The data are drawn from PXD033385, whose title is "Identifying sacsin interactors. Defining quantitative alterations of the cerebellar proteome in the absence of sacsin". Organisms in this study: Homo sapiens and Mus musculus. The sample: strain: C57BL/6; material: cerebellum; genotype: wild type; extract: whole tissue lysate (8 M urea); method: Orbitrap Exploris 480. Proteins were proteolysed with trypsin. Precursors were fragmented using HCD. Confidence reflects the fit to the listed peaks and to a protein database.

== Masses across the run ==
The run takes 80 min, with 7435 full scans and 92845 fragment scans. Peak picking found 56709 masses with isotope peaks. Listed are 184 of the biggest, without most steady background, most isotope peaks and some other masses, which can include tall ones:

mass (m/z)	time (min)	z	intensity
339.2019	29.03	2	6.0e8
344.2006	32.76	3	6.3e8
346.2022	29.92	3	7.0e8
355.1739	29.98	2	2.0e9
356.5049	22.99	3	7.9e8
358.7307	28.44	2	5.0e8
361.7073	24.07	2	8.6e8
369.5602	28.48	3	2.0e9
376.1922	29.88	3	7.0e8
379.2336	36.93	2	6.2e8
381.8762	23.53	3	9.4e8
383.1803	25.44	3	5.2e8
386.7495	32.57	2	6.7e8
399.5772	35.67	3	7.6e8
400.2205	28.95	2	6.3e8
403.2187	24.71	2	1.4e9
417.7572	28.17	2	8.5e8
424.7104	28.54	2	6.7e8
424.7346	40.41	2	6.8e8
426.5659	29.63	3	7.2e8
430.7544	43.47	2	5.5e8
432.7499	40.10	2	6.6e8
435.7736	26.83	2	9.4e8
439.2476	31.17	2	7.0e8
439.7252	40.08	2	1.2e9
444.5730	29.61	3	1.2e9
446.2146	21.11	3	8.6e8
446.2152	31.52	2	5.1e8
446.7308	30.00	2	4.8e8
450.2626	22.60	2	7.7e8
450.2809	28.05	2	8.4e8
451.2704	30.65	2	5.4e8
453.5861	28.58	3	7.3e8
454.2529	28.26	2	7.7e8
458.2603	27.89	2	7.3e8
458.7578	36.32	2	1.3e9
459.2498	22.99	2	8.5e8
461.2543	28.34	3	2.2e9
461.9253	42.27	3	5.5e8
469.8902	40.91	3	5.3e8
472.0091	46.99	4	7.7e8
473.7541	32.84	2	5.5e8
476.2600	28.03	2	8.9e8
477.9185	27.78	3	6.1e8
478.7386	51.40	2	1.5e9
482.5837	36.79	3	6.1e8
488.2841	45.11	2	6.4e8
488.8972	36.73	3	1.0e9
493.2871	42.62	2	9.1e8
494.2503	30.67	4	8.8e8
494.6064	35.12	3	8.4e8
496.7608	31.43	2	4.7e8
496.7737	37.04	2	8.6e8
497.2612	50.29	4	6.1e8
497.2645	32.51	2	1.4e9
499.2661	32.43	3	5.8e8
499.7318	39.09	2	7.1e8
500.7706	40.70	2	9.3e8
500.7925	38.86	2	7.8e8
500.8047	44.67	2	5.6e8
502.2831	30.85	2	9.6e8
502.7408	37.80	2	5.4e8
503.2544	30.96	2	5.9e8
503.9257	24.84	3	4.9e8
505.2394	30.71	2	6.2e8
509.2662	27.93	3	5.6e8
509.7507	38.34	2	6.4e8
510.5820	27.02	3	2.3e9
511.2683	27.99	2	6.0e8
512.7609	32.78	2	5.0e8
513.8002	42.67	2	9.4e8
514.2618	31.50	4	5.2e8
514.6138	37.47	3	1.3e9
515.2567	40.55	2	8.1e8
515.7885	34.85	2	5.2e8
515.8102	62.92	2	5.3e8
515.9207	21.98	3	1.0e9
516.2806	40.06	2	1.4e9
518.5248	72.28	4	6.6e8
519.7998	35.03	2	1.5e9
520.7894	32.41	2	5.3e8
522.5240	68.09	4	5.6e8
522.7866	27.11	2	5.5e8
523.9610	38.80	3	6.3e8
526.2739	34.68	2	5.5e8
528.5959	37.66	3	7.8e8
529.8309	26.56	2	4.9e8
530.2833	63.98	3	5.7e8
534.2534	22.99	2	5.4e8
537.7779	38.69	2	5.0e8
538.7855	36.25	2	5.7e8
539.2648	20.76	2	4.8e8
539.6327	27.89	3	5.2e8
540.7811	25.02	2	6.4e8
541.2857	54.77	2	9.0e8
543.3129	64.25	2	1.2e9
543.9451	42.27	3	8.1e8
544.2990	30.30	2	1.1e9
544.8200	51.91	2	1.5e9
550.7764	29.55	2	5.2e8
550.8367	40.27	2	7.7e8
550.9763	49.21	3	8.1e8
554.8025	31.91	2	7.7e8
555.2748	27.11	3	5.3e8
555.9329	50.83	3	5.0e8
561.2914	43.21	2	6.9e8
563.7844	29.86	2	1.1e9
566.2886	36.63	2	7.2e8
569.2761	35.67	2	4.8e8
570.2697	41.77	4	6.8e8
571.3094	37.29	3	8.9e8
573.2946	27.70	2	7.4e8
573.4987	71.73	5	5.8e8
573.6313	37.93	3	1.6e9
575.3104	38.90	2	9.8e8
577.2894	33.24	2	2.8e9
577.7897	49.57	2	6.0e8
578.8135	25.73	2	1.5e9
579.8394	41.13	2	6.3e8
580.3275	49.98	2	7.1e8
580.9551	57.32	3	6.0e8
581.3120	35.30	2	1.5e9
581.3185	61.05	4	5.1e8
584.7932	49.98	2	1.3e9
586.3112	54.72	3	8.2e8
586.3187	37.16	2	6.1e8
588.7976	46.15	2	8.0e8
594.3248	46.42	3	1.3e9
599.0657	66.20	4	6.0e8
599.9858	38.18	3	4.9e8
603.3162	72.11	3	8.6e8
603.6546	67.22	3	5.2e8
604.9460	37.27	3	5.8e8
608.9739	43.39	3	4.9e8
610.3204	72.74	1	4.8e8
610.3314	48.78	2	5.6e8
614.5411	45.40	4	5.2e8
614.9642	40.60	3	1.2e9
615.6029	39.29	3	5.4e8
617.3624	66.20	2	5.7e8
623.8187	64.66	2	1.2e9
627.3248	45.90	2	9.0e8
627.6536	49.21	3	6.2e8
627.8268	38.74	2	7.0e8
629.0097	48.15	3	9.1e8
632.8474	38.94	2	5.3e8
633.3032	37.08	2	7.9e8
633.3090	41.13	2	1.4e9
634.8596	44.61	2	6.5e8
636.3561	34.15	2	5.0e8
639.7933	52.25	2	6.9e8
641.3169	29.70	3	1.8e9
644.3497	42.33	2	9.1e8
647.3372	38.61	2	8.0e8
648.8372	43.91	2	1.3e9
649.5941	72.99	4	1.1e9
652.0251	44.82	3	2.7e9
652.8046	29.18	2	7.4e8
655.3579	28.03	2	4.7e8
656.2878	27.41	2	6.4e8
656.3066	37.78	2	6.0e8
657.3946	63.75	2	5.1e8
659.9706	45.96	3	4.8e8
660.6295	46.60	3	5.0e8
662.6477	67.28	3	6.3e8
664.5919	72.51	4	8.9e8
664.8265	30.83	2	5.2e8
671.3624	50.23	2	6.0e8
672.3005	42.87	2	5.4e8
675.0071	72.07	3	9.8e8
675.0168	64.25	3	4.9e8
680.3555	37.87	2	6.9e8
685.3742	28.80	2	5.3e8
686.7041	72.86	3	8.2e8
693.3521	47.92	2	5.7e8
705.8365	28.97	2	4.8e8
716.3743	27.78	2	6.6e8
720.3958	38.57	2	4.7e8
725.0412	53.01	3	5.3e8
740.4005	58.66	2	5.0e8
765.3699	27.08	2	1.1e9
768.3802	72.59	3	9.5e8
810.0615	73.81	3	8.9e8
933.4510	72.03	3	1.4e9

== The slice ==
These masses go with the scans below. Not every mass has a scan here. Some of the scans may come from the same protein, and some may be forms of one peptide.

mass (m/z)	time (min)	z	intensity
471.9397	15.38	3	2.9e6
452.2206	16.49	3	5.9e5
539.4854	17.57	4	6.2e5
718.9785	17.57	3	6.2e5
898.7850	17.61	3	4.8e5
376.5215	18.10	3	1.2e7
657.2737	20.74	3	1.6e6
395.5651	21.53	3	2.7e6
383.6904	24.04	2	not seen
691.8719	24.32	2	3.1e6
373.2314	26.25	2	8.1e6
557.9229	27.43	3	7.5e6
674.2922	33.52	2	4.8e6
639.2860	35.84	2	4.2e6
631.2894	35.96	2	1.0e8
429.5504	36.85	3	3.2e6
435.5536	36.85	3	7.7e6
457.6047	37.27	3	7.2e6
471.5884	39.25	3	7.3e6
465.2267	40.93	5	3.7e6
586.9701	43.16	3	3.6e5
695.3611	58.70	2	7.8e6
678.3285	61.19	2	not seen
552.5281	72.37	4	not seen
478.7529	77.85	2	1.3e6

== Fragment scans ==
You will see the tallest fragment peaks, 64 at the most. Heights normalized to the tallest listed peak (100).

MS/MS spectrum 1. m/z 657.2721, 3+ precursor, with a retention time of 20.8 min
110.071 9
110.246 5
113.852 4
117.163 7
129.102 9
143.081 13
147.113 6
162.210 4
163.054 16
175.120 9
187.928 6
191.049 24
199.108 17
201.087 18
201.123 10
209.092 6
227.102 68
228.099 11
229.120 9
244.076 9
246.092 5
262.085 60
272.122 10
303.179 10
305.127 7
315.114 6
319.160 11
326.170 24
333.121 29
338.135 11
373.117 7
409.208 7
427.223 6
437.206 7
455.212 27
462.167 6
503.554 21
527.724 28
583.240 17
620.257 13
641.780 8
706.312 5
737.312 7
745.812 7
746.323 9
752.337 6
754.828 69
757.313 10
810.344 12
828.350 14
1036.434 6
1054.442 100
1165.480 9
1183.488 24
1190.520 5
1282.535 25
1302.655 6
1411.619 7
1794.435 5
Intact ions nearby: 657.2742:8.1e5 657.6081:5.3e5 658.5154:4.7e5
Sequences that fit:
* SCAAEPEVEPEAHEGDGDK	very strong
Protein: Hepatoma-derived growth factor (Hdgf, P51859)
Ions assigned: [(110.071, "immonium H"), (129.102, "y1-H2O"), (143.081, "internal AA"), (147.113, "y1"), (163.054, "a2"), (191.049, "b2"), (199.108, "internal EP-CO"), (201.087, "internal AE"), (201.123, "internal EV-CO"), (209.092, "internal EP-H2O"), (227.102, "internal EP"), (229.120, "internal EV"), (244.076, "b3-H2O"), (246.092, "internal CAA"), (262.085, "b3"), (272.122, "internal AAE"), (305.127, "a4"), (315.114, "b4-H2O"), (319.160, "y3"), (326.170, "internal PEV"), (333.121, "b4"), (455.212, "internal EPEV"), (462.167, "b5"), (527.724, "y10++"), (583.240, "y11-H2O++"), (620.257, "y6"), (641.780, "y12++"), (706.312, "y13++"), (746.323, "y14-NH3++"), (754.828, "y14++"), (757.313, "y7"), (810.344, "y8-H2O"), (828.350, "y8"), (1036.434, "y10-H2O"), (1054.442, "y10"), (1165.480, "y11-H2O"), (1183.488, "y11")]

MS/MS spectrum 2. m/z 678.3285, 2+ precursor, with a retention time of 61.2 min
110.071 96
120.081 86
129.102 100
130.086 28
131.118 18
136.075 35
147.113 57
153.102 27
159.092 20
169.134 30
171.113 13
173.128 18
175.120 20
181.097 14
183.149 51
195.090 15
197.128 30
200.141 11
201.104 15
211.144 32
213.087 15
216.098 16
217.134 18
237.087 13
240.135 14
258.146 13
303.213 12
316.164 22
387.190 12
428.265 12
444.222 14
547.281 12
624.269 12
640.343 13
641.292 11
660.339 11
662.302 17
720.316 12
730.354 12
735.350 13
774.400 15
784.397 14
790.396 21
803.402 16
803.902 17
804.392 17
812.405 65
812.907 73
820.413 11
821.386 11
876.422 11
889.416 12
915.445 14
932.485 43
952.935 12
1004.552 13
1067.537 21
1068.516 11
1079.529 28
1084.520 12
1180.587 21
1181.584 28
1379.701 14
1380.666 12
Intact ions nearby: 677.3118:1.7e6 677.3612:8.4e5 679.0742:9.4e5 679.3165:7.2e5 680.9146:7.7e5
Sequences that fit: none found

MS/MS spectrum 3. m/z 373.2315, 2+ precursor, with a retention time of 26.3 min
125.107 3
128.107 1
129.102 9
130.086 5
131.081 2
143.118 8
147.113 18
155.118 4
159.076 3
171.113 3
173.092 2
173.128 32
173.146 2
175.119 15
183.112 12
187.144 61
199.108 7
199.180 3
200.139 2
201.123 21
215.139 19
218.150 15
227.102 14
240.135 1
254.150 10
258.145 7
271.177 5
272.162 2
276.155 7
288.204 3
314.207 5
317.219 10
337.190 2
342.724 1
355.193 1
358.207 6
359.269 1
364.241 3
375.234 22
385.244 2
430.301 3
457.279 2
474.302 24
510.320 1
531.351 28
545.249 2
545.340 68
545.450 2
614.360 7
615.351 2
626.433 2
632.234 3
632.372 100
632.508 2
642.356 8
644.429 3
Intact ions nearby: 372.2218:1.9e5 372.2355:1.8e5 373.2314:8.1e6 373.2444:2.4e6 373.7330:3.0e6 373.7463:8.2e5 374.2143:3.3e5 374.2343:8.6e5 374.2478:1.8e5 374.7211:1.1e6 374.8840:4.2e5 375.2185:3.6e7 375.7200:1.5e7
Sequences that fit:
* LSAVSLR	strong
Protein: Sorting nexin-17 (Snx17, Q8BVL3)
Ions assigned: [(131.081, "internal SA-CO"), (143.118, "internal AV-CO"), (159.076, "internal SA"), (171.113, "internal AV"), (173.128, "a2"), (175.119, "y1"), (183.112, "b2-H2O"), (201.123, "b2"), (240.135, "internal SAV-H2O"), (254.150, "b3-H2O"), (258.145, "internal SAV"), (271.177, "y2-NH3"), (272.162, "b3"), (288.204, "y2"), (358.207, "y3-NH3"), (375.234, "y3"), (457.279, "y4-NH3"), (474.302, "y4"), (545.340, "y5"), (614.360, "y6-H2O"), (615.351, "y6-NH3"), (632.372, "y6")]

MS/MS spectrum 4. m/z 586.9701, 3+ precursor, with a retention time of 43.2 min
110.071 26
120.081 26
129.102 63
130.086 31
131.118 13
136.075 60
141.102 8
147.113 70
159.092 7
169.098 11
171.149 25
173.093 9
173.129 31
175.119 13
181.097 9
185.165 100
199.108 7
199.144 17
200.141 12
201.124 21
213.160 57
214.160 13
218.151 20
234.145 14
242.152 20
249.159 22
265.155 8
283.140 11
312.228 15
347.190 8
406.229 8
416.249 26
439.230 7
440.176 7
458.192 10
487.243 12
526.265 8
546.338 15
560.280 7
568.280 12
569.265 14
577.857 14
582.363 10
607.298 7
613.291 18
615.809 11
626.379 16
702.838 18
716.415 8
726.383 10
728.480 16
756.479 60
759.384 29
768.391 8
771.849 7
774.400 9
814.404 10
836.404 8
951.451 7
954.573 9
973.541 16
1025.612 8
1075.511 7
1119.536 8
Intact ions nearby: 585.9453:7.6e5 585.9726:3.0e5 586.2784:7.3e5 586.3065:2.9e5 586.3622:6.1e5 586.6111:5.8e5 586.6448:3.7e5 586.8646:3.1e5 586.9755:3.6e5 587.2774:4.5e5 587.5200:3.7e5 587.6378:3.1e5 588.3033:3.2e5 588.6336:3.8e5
Sequences that fit:
* LQISSPPFDQPMSRR	moderate
Protein: Cyclin-dependent kinase 17 (Cdk17, Q8K0D0), if the peptide is right
Ions assigned: [(120.081, "immonium F"), (175.119, "y1"), (242.152, "b2"), (607.298, "y10-NH3++"), (615.809, "y10++"), (702.838, "y12++"), (759.384, "y13++"), (774.400, "y6"), (814.404, "y14-H2O++")]

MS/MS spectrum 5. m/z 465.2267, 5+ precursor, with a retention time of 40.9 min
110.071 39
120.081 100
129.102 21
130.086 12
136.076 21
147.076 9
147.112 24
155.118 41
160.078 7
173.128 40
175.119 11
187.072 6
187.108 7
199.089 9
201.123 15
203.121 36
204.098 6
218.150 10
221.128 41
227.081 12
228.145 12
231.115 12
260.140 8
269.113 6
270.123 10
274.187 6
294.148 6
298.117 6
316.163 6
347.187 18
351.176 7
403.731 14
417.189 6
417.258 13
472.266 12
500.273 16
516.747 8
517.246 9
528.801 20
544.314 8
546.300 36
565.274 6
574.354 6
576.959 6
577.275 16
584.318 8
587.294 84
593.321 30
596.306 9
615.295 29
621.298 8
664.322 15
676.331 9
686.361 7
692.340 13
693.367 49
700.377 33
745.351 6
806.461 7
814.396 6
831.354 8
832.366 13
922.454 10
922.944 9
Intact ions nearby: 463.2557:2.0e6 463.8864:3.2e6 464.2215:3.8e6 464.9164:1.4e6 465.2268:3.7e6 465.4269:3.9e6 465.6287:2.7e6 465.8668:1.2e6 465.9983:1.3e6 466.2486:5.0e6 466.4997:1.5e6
Sequences that fit:
* VMTFDDDIRVPFGHAHEHAK	very strong
Protein: Armadillo repeat-containing protein 6 (Armc6, Q8BNU0)
Ions assigned: [(110.071, "immonium H"), (120.081, "immonium F"), (129.102, "y1-H2O"), (130.086, "y1-NH3"), (147.112, "y1"), (201.123, "y2-NH3"), (203.121, "a2"), (218.150, "y2"), (231.115, "b2"), (500.273, "y13+++"), (517.246, "y9++"), (576.959, "y15+++"), (615.295, "y16+++"), (621.298, "y5"), (664.322, "y17+++"), (692.340, "y6"), (693.367, "y12++"), (922.454, "y16++")]
Likely also present: RAPFDLFENRK, charge 3, m/z 464.92; its peaks: b2 228.145, y3 417.258, b4 472.266, y4 546.300, b5 587.294, b6 700.377

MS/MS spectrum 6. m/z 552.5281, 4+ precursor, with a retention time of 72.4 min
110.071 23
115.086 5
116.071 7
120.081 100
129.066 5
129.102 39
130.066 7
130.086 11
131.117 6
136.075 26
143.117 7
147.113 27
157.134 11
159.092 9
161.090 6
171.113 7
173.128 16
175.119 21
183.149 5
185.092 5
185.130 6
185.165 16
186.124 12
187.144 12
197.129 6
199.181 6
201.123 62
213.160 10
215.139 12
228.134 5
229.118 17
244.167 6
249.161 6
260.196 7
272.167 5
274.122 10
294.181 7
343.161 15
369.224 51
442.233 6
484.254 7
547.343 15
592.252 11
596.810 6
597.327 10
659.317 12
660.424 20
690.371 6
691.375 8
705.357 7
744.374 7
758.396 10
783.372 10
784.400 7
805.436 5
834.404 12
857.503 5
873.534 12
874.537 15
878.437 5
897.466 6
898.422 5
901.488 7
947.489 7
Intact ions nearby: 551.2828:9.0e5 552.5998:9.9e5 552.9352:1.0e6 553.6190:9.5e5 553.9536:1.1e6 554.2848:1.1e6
Sequences that fit: no peptide assigned

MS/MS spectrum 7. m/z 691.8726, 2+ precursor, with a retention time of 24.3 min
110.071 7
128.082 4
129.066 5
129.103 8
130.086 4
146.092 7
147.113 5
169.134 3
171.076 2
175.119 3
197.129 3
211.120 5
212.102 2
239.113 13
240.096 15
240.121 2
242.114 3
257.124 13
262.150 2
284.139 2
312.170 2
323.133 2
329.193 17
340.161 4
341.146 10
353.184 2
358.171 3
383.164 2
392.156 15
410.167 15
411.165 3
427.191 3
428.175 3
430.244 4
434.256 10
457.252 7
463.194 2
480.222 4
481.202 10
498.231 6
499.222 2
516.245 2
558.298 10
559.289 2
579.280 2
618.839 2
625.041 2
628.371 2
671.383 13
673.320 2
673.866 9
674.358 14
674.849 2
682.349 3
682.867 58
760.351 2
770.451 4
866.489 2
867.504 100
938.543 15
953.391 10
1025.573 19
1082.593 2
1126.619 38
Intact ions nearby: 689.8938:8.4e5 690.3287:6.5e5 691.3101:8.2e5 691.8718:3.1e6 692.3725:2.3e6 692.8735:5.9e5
Sequences that fit:
* QQTSAPVLTQPGR	very strong
Protein: Rho GTPase-activating protein 21 (Arhgap21, Q6DFV3)
Ions assigned: [(169.134, "internal PV-CO"), (175.119, "y1"), (197.129, "internal PV"), (239.113, "b2-H2O"), (240.096, "b2-NH3"), (257.124, "b2"), (312.170, "y3-NH3"), (329.193, "y3"), (340.161, "b3-H2O"), (341.146, "b3-NH3"), (358.171, "b3"), (427.191, "b4-H2O"), (428.175, "b4-NH3"), (434.256, "y8++"), (457.252, "y4"), (498.231, "b5-H2O"), (516.245, "b5"), (558.298, "y5"), (618.839, "y12-H2O++"), (671.383, "y6"), (682.867, "parent-H2O++"), (770.451, "y7"), (867.504, "y8"), (938.543, "y9"), (1025.573, "y10"), (1126.619, "y11")]

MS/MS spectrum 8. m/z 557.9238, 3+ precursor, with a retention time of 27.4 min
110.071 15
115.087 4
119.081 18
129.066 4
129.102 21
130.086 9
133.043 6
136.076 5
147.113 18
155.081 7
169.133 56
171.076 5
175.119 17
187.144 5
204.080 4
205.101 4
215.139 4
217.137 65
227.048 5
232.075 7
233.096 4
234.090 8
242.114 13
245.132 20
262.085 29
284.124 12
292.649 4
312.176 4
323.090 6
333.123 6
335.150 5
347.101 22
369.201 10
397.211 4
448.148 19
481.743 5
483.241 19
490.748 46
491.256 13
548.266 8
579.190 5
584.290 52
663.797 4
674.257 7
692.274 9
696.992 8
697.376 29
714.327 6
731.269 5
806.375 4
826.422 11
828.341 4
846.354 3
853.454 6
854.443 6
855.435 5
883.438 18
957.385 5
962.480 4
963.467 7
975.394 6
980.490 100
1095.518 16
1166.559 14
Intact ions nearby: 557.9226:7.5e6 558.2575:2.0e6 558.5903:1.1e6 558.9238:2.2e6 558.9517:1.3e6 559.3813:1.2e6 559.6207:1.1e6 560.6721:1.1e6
Sequences that fit:
* IMTC(cam)ADPGEITNGHR	very strong
Protein: Seizure 6-like protein 2 (Sez6l2, Q4V9Z5)
Ions assigned: [(110.071, "immonium H"), (133.043, "immonium C(cam)"), (155.081, "internal PG"), (175.119, "y1"), (187.144, "internal IT-CO"), (204.080, "internal C(cam)A-CO"), (205.101, "internal MT-CO"), (215.139, "internal IT"), (217.137, "a2"), (232.075, "internal C(cam)A"), (233.096, "internal MT"), (234.090, "internal TC(cam)-CO"), (245.132, "b2"), (262.085, "internal TC(cam)"), (284.124, "internal ADP"), (292.649, "y5++"), (312.176, "y2"), (333.123, "internal TC(cam)A"), (347.101, "internal C(cam)AD"), (369.201, "y3"), (397.211, "internal PGEI"), (448.148, "internal TC(cam)AD"), (481.743, "y9-H2O++"), (483.241, "y4"), (490.748, "y9++"), (548.266, "y10++"), (584.290, "y5"), (663.797, "y12++"), (674.257, "b6-H2O"), (692.274, "b6"), (697.376, "y6"), (714.327, "y13++"), (826.422, "y7"), (828.341, "b8-H2O"), (846.354, "b8"), (883.438, "y8"), (957.385, "b9-H2O"), (962.480, "y9-H2O"), (963.467, "y9-NH3"), (975.394, "b9"), (980.490, "y9"), (1095.518, "y10"), (1166.559, "y11")]

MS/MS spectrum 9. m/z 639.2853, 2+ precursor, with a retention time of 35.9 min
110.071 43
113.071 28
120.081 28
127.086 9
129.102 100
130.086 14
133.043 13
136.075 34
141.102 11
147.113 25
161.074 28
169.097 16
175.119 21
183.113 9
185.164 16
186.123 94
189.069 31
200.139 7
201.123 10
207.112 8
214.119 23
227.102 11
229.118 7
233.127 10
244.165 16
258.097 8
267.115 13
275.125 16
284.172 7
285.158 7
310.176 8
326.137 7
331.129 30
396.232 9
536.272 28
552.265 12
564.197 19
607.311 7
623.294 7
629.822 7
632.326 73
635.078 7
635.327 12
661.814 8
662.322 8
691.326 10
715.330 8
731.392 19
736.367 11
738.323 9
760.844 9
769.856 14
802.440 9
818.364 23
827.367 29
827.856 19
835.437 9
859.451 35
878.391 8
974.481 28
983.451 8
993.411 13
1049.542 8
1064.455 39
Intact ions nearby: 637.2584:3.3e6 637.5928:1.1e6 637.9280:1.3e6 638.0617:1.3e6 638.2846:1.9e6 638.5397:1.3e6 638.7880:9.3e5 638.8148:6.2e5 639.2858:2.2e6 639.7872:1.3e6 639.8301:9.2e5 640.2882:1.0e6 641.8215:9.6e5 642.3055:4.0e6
Sequences that fit:
* NVADYYP(ox)EYK	moderate
Protein: V-type proton ATPase subunit d 1 (Atp6v0d1, P51863), if the peptide is right
Ions assigned: [(129.102, "y1-H2O"), (130.086, "y1-NH3"), (136.075, "immonium Y"), (147.113, "y1"), (186.123, "a2"), (214.119, "b2"), (285.158, "b3"), (310.176, "y2"), (552.265, "y4"), (715.330, "y5"), (878.391, "y6"), (993.411, "y7"), (1064.455, "y8")]

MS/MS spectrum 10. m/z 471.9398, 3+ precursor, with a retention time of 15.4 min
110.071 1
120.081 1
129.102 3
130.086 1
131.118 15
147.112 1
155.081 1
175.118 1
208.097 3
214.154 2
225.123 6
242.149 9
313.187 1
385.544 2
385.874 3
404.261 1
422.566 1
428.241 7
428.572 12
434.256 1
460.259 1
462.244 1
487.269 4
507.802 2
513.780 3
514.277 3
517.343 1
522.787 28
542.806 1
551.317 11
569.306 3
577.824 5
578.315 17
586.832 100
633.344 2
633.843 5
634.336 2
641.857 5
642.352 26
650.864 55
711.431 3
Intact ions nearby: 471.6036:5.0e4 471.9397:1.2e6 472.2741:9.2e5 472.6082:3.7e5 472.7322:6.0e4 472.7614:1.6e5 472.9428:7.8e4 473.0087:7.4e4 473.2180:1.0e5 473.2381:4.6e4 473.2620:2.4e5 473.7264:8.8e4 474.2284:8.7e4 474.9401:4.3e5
Sequences that fit:
* IQASFRGHITRK	very strong
Protein: Neuromodulin (Gap43, P06837)
Ions assigned: [(110.071, "immonium H"), (120.081, "immonium F"), (129.102, "y1-H2O"), (130.086, "y1-NH3"), (147.112, "y1"), (214.154, "a2"), (225.123, "b2-NH3"), (242.149, "b2"), (313.187, "b3"), (404.261, "y3"), (462.244, "internal ASFR"), (507.802, "y8++"), (517.343, "y4"), (542.806, "y9-NH3++"), (551.317, "y9++"), (577.824, "y10-H2O++"), (586.832, "y10++"), (641.857, "y11-H2O++"), (642.352, "y11-NH3++"), (650.864, "y11++"), (711.431, "y6")]

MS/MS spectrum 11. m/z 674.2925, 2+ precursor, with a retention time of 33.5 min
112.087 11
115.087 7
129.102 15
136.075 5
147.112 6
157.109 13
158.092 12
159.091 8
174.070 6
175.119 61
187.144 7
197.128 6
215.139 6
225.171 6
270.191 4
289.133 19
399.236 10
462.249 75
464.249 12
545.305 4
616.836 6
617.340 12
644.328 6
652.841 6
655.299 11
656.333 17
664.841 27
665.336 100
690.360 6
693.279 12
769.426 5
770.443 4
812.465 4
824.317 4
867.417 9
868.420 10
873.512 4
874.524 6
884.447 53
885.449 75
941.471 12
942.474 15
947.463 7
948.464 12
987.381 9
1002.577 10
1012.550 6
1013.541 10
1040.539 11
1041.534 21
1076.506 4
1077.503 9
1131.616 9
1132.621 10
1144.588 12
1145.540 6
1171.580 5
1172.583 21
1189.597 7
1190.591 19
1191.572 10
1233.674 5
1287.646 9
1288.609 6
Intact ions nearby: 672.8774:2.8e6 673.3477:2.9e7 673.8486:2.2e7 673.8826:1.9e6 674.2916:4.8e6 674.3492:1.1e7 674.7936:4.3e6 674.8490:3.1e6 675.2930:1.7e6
Sequences that fit:
* RYEEDMYWR	strong
Protein: Zinc finger RNA-binding protein (Zfr, O88532)
Ions assigned: [(112.087, "immonium R-NH3"), (136.075, "immonium Y"), (157.109, "y1-H2O"), (158.092, "y1-NH3"), (159.091, "immonium W"), (175.119, "y1"), (655.299, "y4"), (693.279, "b5"), (824.317, "b6"), (987.381, "b7")]
Likely also present: RLEQEIDGVMR, charge 2, m/z 673.35; its peaks: b2 270.191, b3 399.236, y4 462.249, b5 656.333, y6 690.360, b7 884.447

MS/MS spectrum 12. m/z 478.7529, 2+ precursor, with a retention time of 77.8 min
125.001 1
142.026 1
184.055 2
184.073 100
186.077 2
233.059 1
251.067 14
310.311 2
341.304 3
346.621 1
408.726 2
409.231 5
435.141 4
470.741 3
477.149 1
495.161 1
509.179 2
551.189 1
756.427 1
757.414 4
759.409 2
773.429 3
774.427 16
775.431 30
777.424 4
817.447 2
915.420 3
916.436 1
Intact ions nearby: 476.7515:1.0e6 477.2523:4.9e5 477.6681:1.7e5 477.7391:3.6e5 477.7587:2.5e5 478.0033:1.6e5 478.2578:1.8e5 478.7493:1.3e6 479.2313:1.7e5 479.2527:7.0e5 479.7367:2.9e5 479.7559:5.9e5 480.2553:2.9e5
Sequences that fit: no confident match

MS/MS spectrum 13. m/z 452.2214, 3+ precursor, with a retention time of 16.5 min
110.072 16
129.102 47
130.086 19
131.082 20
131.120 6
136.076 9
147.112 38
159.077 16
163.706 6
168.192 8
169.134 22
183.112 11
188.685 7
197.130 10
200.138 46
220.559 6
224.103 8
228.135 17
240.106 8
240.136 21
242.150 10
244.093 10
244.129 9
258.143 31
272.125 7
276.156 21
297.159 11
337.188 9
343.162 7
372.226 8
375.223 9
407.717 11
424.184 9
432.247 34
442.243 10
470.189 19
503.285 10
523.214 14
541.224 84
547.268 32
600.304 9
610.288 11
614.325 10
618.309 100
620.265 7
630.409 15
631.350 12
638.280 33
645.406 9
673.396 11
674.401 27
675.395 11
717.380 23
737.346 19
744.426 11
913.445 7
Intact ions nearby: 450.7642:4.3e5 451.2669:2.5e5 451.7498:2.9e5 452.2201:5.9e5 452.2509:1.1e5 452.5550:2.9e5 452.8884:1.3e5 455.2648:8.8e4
Sequences that fit:
* (pyro)-EKDDAPVADGVEK	moderate
Protein: Neuromodulin (Gap43, P06837), if the peptide is right
Ions assigned: [(129.102, "y1-H2O"), (130.086, "y1-NH3"), (147.112, "y1"), (169.134, "internal PV-CO"), (197.130, "internal PV"), (240.136, "b2"), (244.093, "internal ADG"), (244.129, "internal KD"), (258.143, "y2-H2O"), (272.125, "internal DGV"), (276.156, "y2"), (343.162, "internal VADG"), (375.223, "y3"), (407.717, "y8++"), (432.247, "y4"), (470.189, "b4"), (523.214, "b5-H2O"), (541.224, "b5"), (547.268, "y5"), (600.304, "y6-H2O"), (618.309, "y6"), (620.265, "b6-H2O"), (638.280, "b6"), (717.380, "y7"), (737.346, "b7")]

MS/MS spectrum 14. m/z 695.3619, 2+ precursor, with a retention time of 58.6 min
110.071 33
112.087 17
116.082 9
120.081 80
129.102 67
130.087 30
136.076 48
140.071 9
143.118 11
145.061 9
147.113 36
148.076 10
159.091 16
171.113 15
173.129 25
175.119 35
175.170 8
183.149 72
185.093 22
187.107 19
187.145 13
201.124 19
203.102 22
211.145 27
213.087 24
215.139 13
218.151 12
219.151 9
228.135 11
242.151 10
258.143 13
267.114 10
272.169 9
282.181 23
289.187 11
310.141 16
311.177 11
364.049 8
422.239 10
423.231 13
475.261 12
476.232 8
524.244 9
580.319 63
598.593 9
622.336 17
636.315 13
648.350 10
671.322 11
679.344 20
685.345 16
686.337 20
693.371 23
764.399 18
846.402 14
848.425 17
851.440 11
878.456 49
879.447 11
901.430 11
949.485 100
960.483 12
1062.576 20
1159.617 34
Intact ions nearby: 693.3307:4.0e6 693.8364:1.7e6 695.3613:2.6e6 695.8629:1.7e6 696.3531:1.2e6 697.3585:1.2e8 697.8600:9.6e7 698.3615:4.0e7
Sequences that fit:
* ETPLANAAFWAAK	very strong
Protein: Ankyrin repeat domain 29 (Ankrd29, D3YVV3)
Ions assigned: [(120.081, "immonium F"), (129.102, "y1-H2O"), (130.087, "y1-NH3"), (147.113, "y1"), (159.091, "immonium W"), (183.149, "internal PL-CO"), (201.124, "y2-NH3"), (203.102, "a2"), (211.145, "internal PL"), (213.087, "b2-H2O"), (218.151, "y2"), (282.181, "internal PLA"), (289.187, "y3"), (310.141, "b3-H2O"), (423.231, "b4-H2O"), (475.261, "y4"), (476.232, "internal AAFW"), (580.319, "y11++"), (622.336, "y5"), (679.344, "b7-H2O"), (693.371, "y6"), (764.399, "y7"), (878.456, "y8"), (949.485, "y9"), (1062.576, "y10"), (1159.617, "y11")]

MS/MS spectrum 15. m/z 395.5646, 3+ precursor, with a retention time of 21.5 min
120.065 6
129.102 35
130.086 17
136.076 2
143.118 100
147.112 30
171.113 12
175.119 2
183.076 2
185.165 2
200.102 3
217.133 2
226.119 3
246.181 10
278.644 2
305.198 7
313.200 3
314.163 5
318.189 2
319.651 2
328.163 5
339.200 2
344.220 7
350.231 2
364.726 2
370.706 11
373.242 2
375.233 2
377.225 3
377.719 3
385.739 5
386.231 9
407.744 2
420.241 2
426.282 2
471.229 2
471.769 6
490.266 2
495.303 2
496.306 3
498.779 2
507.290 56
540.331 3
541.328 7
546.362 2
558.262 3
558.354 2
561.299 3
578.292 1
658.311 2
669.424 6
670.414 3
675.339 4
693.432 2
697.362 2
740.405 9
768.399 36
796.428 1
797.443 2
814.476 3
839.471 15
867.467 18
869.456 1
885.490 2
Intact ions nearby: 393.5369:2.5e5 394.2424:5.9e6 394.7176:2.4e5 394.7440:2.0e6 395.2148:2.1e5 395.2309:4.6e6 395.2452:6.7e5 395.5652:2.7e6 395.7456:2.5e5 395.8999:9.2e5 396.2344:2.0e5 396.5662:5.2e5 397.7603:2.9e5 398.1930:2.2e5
Sequences that fit:
* GIAQDRSPLVK as its M+1 isotope	very strong
Protein: Rho GTPase-activating protein 21 (Arhgap21, Q6DFV3)
Ions assigned: [(129.102, "y1-H2O"), (130.086, "y1-NH3"), (143.118, "a2"), (147.112, "y1"), (171.113, "b2"), (200.102, "internal AQ"), (246.181, "y2"), (350.231, "y6++"), (407.744, "y7++"), (471.229, "internal AQDR"), (471.769, "y8++"), (498.779, "y9-NH3++"), (507.290, "y9++"), (797.443, "y7-NH3"), (814.476, "y7")]

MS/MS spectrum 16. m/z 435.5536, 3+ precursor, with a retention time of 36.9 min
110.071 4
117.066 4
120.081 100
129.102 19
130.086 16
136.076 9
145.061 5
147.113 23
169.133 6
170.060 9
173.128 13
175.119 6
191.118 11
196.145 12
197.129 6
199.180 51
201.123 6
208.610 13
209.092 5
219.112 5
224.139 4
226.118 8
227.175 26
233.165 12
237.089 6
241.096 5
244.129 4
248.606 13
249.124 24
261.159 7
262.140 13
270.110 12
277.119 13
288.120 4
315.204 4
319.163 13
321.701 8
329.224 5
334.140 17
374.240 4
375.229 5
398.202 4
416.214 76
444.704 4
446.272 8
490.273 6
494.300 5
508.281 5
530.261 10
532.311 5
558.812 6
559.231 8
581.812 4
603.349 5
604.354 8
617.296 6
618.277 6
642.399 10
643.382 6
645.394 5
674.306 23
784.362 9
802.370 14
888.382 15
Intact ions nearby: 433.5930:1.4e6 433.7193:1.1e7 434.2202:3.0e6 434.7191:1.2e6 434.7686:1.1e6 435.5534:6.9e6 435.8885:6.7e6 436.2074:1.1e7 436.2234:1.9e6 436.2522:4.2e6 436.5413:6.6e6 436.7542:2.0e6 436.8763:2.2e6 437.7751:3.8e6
Sequences that fit:
* LLFEGAGSNPGDK	very strong
Protein: V-type proton ATPase subunit d 1 (Atp6v0d1, P51863)
Ions assigned: [(117.066, "internal GS-CO"), (120.081, "immonium F"), (129.102, "y1-H2O"), (130.086, "y1-NH3"), (145.061, "internal GS"), (147.113, "y1"), (199.180, "a2"), (208.610, "y4++"), (227.175, "b2"), (233.165, "internal LF-CO"), (244.129, "y2-H2O"), (249.124, "internal FE-CO"), (261.159, "internal LF"), (262.140, "y2"), (270.110, "internal PGD"), (277.119, "internal FE"), (319.163, "y3"), (334.140, "internal FEG"), (374.240, "b3"), (398.202, "y4-H2O"), (416.214, "y4"), (530.261, "y5"), (617.296, "y6"), (674.306, "y7"), (784.362, "y9-H2O"), (802.370, "y9")]

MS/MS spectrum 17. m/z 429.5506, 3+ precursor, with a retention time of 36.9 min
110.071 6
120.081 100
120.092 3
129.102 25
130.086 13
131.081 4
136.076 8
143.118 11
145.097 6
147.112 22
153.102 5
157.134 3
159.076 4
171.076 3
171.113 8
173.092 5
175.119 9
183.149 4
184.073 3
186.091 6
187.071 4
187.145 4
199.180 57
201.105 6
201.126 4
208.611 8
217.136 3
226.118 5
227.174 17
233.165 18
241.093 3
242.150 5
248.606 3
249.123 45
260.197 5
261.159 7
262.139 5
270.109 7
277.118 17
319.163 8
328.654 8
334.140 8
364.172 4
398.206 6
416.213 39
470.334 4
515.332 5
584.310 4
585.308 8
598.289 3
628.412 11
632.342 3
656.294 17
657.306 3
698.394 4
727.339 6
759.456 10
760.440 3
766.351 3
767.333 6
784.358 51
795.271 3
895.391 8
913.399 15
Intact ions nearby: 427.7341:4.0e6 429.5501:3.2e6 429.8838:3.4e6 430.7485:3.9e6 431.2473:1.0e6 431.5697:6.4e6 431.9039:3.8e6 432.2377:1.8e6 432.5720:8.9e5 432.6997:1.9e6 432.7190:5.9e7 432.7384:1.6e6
Compared with scan 16, the neutral mass is about 18.01 Da lighter. The peaks in common include scan 16's b2, y1, y2, y3, y4 and y4++. Moved by the same mass: that scan's y7 to 656.294, y9 to 784.358.
Sequences that fit:
* LLFEGAGS(-h2o)NPGDK	strong
Protein: V-type proton ATPase subunit d 1 (Atp6v0d1, P51863)
Ions assigned: [(120.081, "immonium F"), (129.102, "y1-H2O"), (130.086, "y1-NH3"), (147.112, "y1"), (159.076, "internal EG-CO"), (184.073, "internal S(-h2o)N"), (187.071, "internal EG"), (199.180, "a2"), (208.611, "y4++"), (227.174, "b2"), (233.165, "internal LF-CO"), (241.093, "internal GS(-h2o)N"), (249.123, "internal FE-CO"), (261.159, "internal LF"), (262.139, "y2"), (270.109, "internal PGD"), (277.118, "internal FE"), (319.163, "y3"), (328.654, "y7++"), (334.140, "internal FEG"), (364.172, "y8++"), (398.206, "y4-H2O"), (416.213, "y4"), (656.294, "y7"), (727.339, "y8"), (766.351, "y9-H2O"), (767.333, "y9-NH3"), (784.358, "y9"), (895.391, "y10-H2O"), (913.399, "y10")]

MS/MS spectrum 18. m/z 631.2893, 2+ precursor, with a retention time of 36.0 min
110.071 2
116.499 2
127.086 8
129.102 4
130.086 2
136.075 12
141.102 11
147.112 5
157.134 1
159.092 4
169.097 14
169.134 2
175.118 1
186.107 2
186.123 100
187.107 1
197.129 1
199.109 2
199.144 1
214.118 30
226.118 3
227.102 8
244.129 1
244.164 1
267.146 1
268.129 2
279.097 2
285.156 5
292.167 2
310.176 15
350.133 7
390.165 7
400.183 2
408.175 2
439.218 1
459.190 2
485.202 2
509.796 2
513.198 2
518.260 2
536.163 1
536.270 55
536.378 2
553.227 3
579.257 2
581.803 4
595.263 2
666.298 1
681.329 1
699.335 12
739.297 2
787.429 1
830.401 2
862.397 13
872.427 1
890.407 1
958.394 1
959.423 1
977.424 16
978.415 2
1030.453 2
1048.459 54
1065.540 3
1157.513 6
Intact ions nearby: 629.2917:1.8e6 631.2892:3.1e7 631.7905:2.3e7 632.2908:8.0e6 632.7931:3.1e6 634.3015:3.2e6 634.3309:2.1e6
Sequences that fit:
* NVADYYPEYK	very strong
Protein: V-type proton ATPase subunit d 1 (Atp6v0d1, P51863)
Ions assigned: [(129.102, "y1-H2O"), (130.086, "y1-NH3"), (136.075, "immonium Y"), (147.112, "y1"), (186.123, "a2"), (199.109, "internal PE-CO"), (214.118, "b2"), (227.102, "internal PE"), (267.146, "b3-H2O"), (268.129, "b3-NH3"), (279.097, "internal DY"), (285.156, "b3"), (292.167, "y2-H2O"), (310.176, "y2"), (350.133, "internal ADY"), (390.165, "internal YPE"), (400.183, "b4"), (439.218, "y3"), (513.198, "internal ADYY"), (518.260, "y4-H2O"), (536.270, "y4"), (553.227, "internal YYPE"), (681.329, "y5-H2O"), (699.335, "y5"), (862.397, "y6"), (977.424, "y7"), (1030.453, "y8-H2O"), (1048.459, "y8")]

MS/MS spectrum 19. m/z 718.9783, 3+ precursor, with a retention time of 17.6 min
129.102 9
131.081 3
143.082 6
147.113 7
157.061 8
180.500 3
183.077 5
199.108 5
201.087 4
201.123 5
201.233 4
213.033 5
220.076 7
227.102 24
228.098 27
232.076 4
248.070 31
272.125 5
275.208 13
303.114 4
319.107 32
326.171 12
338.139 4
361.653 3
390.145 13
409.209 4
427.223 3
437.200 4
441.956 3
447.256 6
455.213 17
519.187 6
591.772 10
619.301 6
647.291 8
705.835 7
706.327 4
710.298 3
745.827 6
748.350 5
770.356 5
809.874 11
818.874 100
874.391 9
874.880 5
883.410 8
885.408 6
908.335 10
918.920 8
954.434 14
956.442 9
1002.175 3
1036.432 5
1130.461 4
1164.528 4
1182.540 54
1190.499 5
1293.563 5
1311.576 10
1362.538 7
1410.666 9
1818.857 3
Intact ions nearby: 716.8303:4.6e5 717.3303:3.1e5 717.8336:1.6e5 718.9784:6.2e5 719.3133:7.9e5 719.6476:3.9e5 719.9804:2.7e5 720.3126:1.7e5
Sequences that fit:
* SC(cam)AAEPEVEPEAHEGDGDKK	very strong
Protein: Hepatoma-derived growth factor (Hdgf, P51859)
Ions assigned: [(129.102, "y1-H2O"), (143.082, "internal AA"), (147.113, "y1"), (183.077, "internal AE-H2O"), (199.108, "internal EP-CO"), (201.087, "internal AE"), (220.076, "a2"), (227.102, "internal EP"), (232.076, "internal C(cam)A"), (248.070, "b2"), (272.125, "internal AAE"), (275.208, "y2"), (303.114, "internal C(cam)AA"), (319.107, "b3"), (326.171, "internal PEV"), (390.145, "b4"), (447.256, "y4"), (455.213, "internal EPEV"), (519.187, "b5"), (591.772, "y11++"), (619.301, "y6"), (647.291, "y12-H2O++"), (705.835, "y13++"), (748.350, "y7"), (770.356, "y14++"), (809.874, "y15-H2O++"), (818.874, "y15++"), (874.391, "y16-H2O++"), (874.880, "y16-NH3++"), (885.408, "y8"), (918.920, "y17++"), (954.434, "y18++"), (956.442, "y9"), (1164.528, "y11-H2O"), (1182.540, "y11"), (1293.563, "y12-H2O"), (1311.576, "y12"), (1410.666, "y13")]

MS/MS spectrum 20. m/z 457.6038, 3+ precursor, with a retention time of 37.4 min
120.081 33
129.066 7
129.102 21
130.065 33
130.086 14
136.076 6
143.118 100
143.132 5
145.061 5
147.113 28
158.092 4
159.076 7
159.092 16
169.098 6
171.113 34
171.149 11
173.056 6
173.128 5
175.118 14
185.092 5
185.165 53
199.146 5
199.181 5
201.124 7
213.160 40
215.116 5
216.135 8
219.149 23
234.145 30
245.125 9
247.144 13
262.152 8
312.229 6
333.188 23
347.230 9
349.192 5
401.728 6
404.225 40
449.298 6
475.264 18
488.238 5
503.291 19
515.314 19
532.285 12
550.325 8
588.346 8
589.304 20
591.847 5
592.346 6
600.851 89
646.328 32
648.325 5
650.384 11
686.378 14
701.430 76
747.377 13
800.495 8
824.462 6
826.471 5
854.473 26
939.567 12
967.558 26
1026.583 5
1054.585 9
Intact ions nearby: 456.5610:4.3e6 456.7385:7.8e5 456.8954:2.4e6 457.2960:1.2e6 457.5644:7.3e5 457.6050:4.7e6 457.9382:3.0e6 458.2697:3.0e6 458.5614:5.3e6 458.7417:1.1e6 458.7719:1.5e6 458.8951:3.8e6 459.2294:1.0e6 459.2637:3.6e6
Sequences that fit:
* AVTSDRILPALSK	very strong
Protein: Sodium/hydrogen exchanger 1 (Slc9a1, Q61165)
Ions assigned: [(129.102, "y1-H2O"), (130.086, "y1-NH3"), (143.118, "a2"), (147.113, "y1"), (171.113, "b2"), (201.124, "y4-NH3++"), (216.135, "y2-H2O"), (234.145, "y2"), (347.230, "y3"), (449.298, "y8++"), (515.314, "y5"), (550.325, "y10++"), (591.847, "y11-H2O++"), (592.346, "y11-H2O++ 13C"), (600.851, "y11++"), (650.384, "y12++")]
Likely also present: VFTSWTGGGAAASR, charge 3, m/z 456.56; its peaks: y1 175.118, b2 247.144, y2 262.152, y3 333.188, y4 404.225, y5 475.264, y6 532.285, y7 589.304, y8 646.328, y9 747.377

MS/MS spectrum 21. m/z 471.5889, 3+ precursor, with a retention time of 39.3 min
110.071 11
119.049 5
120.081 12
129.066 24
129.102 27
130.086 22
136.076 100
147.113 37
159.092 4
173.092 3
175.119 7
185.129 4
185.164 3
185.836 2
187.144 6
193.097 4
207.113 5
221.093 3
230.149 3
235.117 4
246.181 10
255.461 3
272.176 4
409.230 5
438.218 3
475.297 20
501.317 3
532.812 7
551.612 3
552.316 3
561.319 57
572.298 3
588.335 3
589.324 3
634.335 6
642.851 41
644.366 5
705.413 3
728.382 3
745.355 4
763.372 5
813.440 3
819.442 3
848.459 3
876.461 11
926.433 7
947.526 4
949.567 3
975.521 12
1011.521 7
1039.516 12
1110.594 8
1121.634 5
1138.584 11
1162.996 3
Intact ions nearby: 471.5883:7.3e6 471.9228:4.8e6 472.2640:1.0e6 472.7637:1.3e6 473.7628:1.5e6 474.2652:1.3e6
Sequences that fit:
* GAYGDGYRLTLVK	very strong
Protein: ATP-binding cassette sub-family A member 2 (Abca2, P41234)
Ions assigned: [(129.066, "b2"), (129.102, "y1-H2O"), (130.086, "y1-NH3"), (136.076, "immonium Y"), (147.113, "y1"), (193.097, "internal YG-CO"), (221.093, "internal YG"), (246.181, "y2"), (475.297, "y8++"), (532.812, "y9++"), (552.316, "y10-H2O++"), (561.319, "y10++"), (634.335, "y11-NH3++"), (642.851, "y11++"), (1121.634, "y10")]

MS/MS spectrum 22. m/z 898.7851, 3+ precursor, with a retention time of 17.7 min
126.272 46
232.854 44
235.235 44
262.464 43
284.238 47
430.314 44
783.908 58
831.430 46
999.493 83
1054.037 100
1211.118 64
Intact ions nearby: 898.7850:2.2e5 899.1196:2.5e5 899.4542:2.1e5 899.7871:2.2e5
Sequences that fit:
* SDAEGKPARQGKLEVEGGPGEQAQQK	weak
Protein: Transcription elongation factor A protein-like 5 (Tceal5, Q8CCT4), if the peptide is right
Ions assigned: [(783.908, "b15++"), (831.430, "y24+++"), (999.493, "y10"), (1054.037, "y20++"), (1211.118, "y23++")]

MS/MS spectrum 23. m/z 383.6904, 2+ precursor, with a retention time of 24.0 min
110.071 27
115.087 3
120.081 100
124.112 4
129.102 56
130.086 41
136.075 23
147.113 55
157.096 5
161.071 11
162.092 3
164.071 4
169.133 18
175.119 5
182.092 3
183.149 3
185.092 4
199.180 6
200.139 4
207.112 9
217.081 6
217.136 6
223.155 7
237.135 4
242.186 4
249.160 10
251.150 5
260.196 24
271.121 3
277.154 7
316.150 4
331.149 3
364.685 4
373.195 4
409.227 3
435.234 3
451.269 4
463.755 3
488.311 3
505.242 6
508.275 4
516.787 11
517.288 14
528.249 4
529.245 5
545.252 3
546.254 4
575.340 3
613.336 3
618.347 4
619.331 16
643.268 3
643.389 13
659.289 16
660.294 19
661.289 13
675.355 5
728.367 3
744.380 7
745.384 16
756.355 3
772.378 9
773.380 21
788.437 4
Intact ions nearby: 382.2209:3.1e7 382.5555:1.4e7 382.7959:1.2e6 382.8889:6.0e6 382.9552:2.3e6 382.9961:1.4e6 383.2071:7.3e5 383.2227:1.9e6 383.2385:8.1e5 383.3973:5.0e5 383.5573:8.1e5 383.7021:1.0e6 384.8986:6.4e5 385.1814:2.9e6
Sequences that fit: unidentified

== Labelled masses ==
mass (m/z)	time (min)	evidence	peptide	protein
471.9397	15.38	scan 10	IQASFRGHITRK	Gap43
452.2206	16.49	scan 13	(pyro)-EKDDAPVADGVEK (uncertain)	Gap43, if the peptide is right
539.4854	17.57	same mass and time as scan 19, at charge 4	SC(cam)AAEPEVEPEAHEGDGDKK	Hdgf
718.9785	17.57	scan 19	SC(cam)AAEPEVEPEAHEGDGDKK	Hdgf
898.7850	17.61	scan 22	SDAEGKPARQGKLEVEGGPGEQAQQK (uncertain)	Tceal5, if the peptide is right
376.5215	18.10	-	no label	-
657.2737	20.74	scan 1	SCAAEPEVEPEAHEGDGDK	Hdgf
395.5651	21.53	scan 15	GIAQDRSPLVK as its M+1 isotope	Arhgap21
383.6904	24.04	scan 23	no label	-
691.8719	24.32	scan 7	QQTSAPVLTQPGR	Arhgap21
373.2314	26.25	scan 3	LSAVSLR	Snx17
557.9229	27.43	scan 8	IMTC(cam)ADPGEITNGHR	Sez6l2
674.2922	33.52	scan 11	RYEEDMYWR	Zfr
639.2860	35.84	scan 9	NVADYYP(ox)EYK (uncertain)	Atp6v0d1, if the peptide is right
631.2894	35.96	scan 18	NVADYYPEYK	Atp6v0d1
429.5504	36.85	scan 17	LLFEGAGS(-h2o)NPGDK	Atp6v0d1
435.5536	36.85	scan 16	LLFEGAGSNPGDK	Atp6v0d1
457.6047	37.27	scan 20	AVTSDRILPALSK	Slc9a1
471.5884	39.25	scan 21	GAYGDGYRLTLVK	Abca2
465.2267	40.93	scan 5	VMTFDDDIRVPFGHAHEHAK	Armc6
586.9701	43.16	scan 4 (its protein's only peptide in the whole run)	LQISSPPFDQPMSRR (uncertain)	Cdk17, if the peptide is right (rests on one peptide)
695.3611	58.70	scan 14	ETPLANAAFWAAK	Ankrd29
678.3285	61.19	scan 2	no label	-
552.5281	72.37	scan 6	no label	-
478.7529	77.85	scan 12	no label	-

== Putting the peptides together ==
- Scans 1 and 19: 2 peptides of Hepatoma-derived growth factor (Hdgf, P51859). These scans cover residues 107-126 of its 237 residues.
- Scans 7 and 15: 2 peptides of Rho GTPase-activating protein 21 (Arhgap21, Q6DFV3). These scans cover residues 226-238 and 604-614 of its 1945 residues.
- Scans 16, 17 and 18: 2 peptides of V-type proton ATPase subunit d 1 (Atp6v0d1, P51863). These scans cover residues 266-288 of its 351 residues. Scan 9 may belong here too.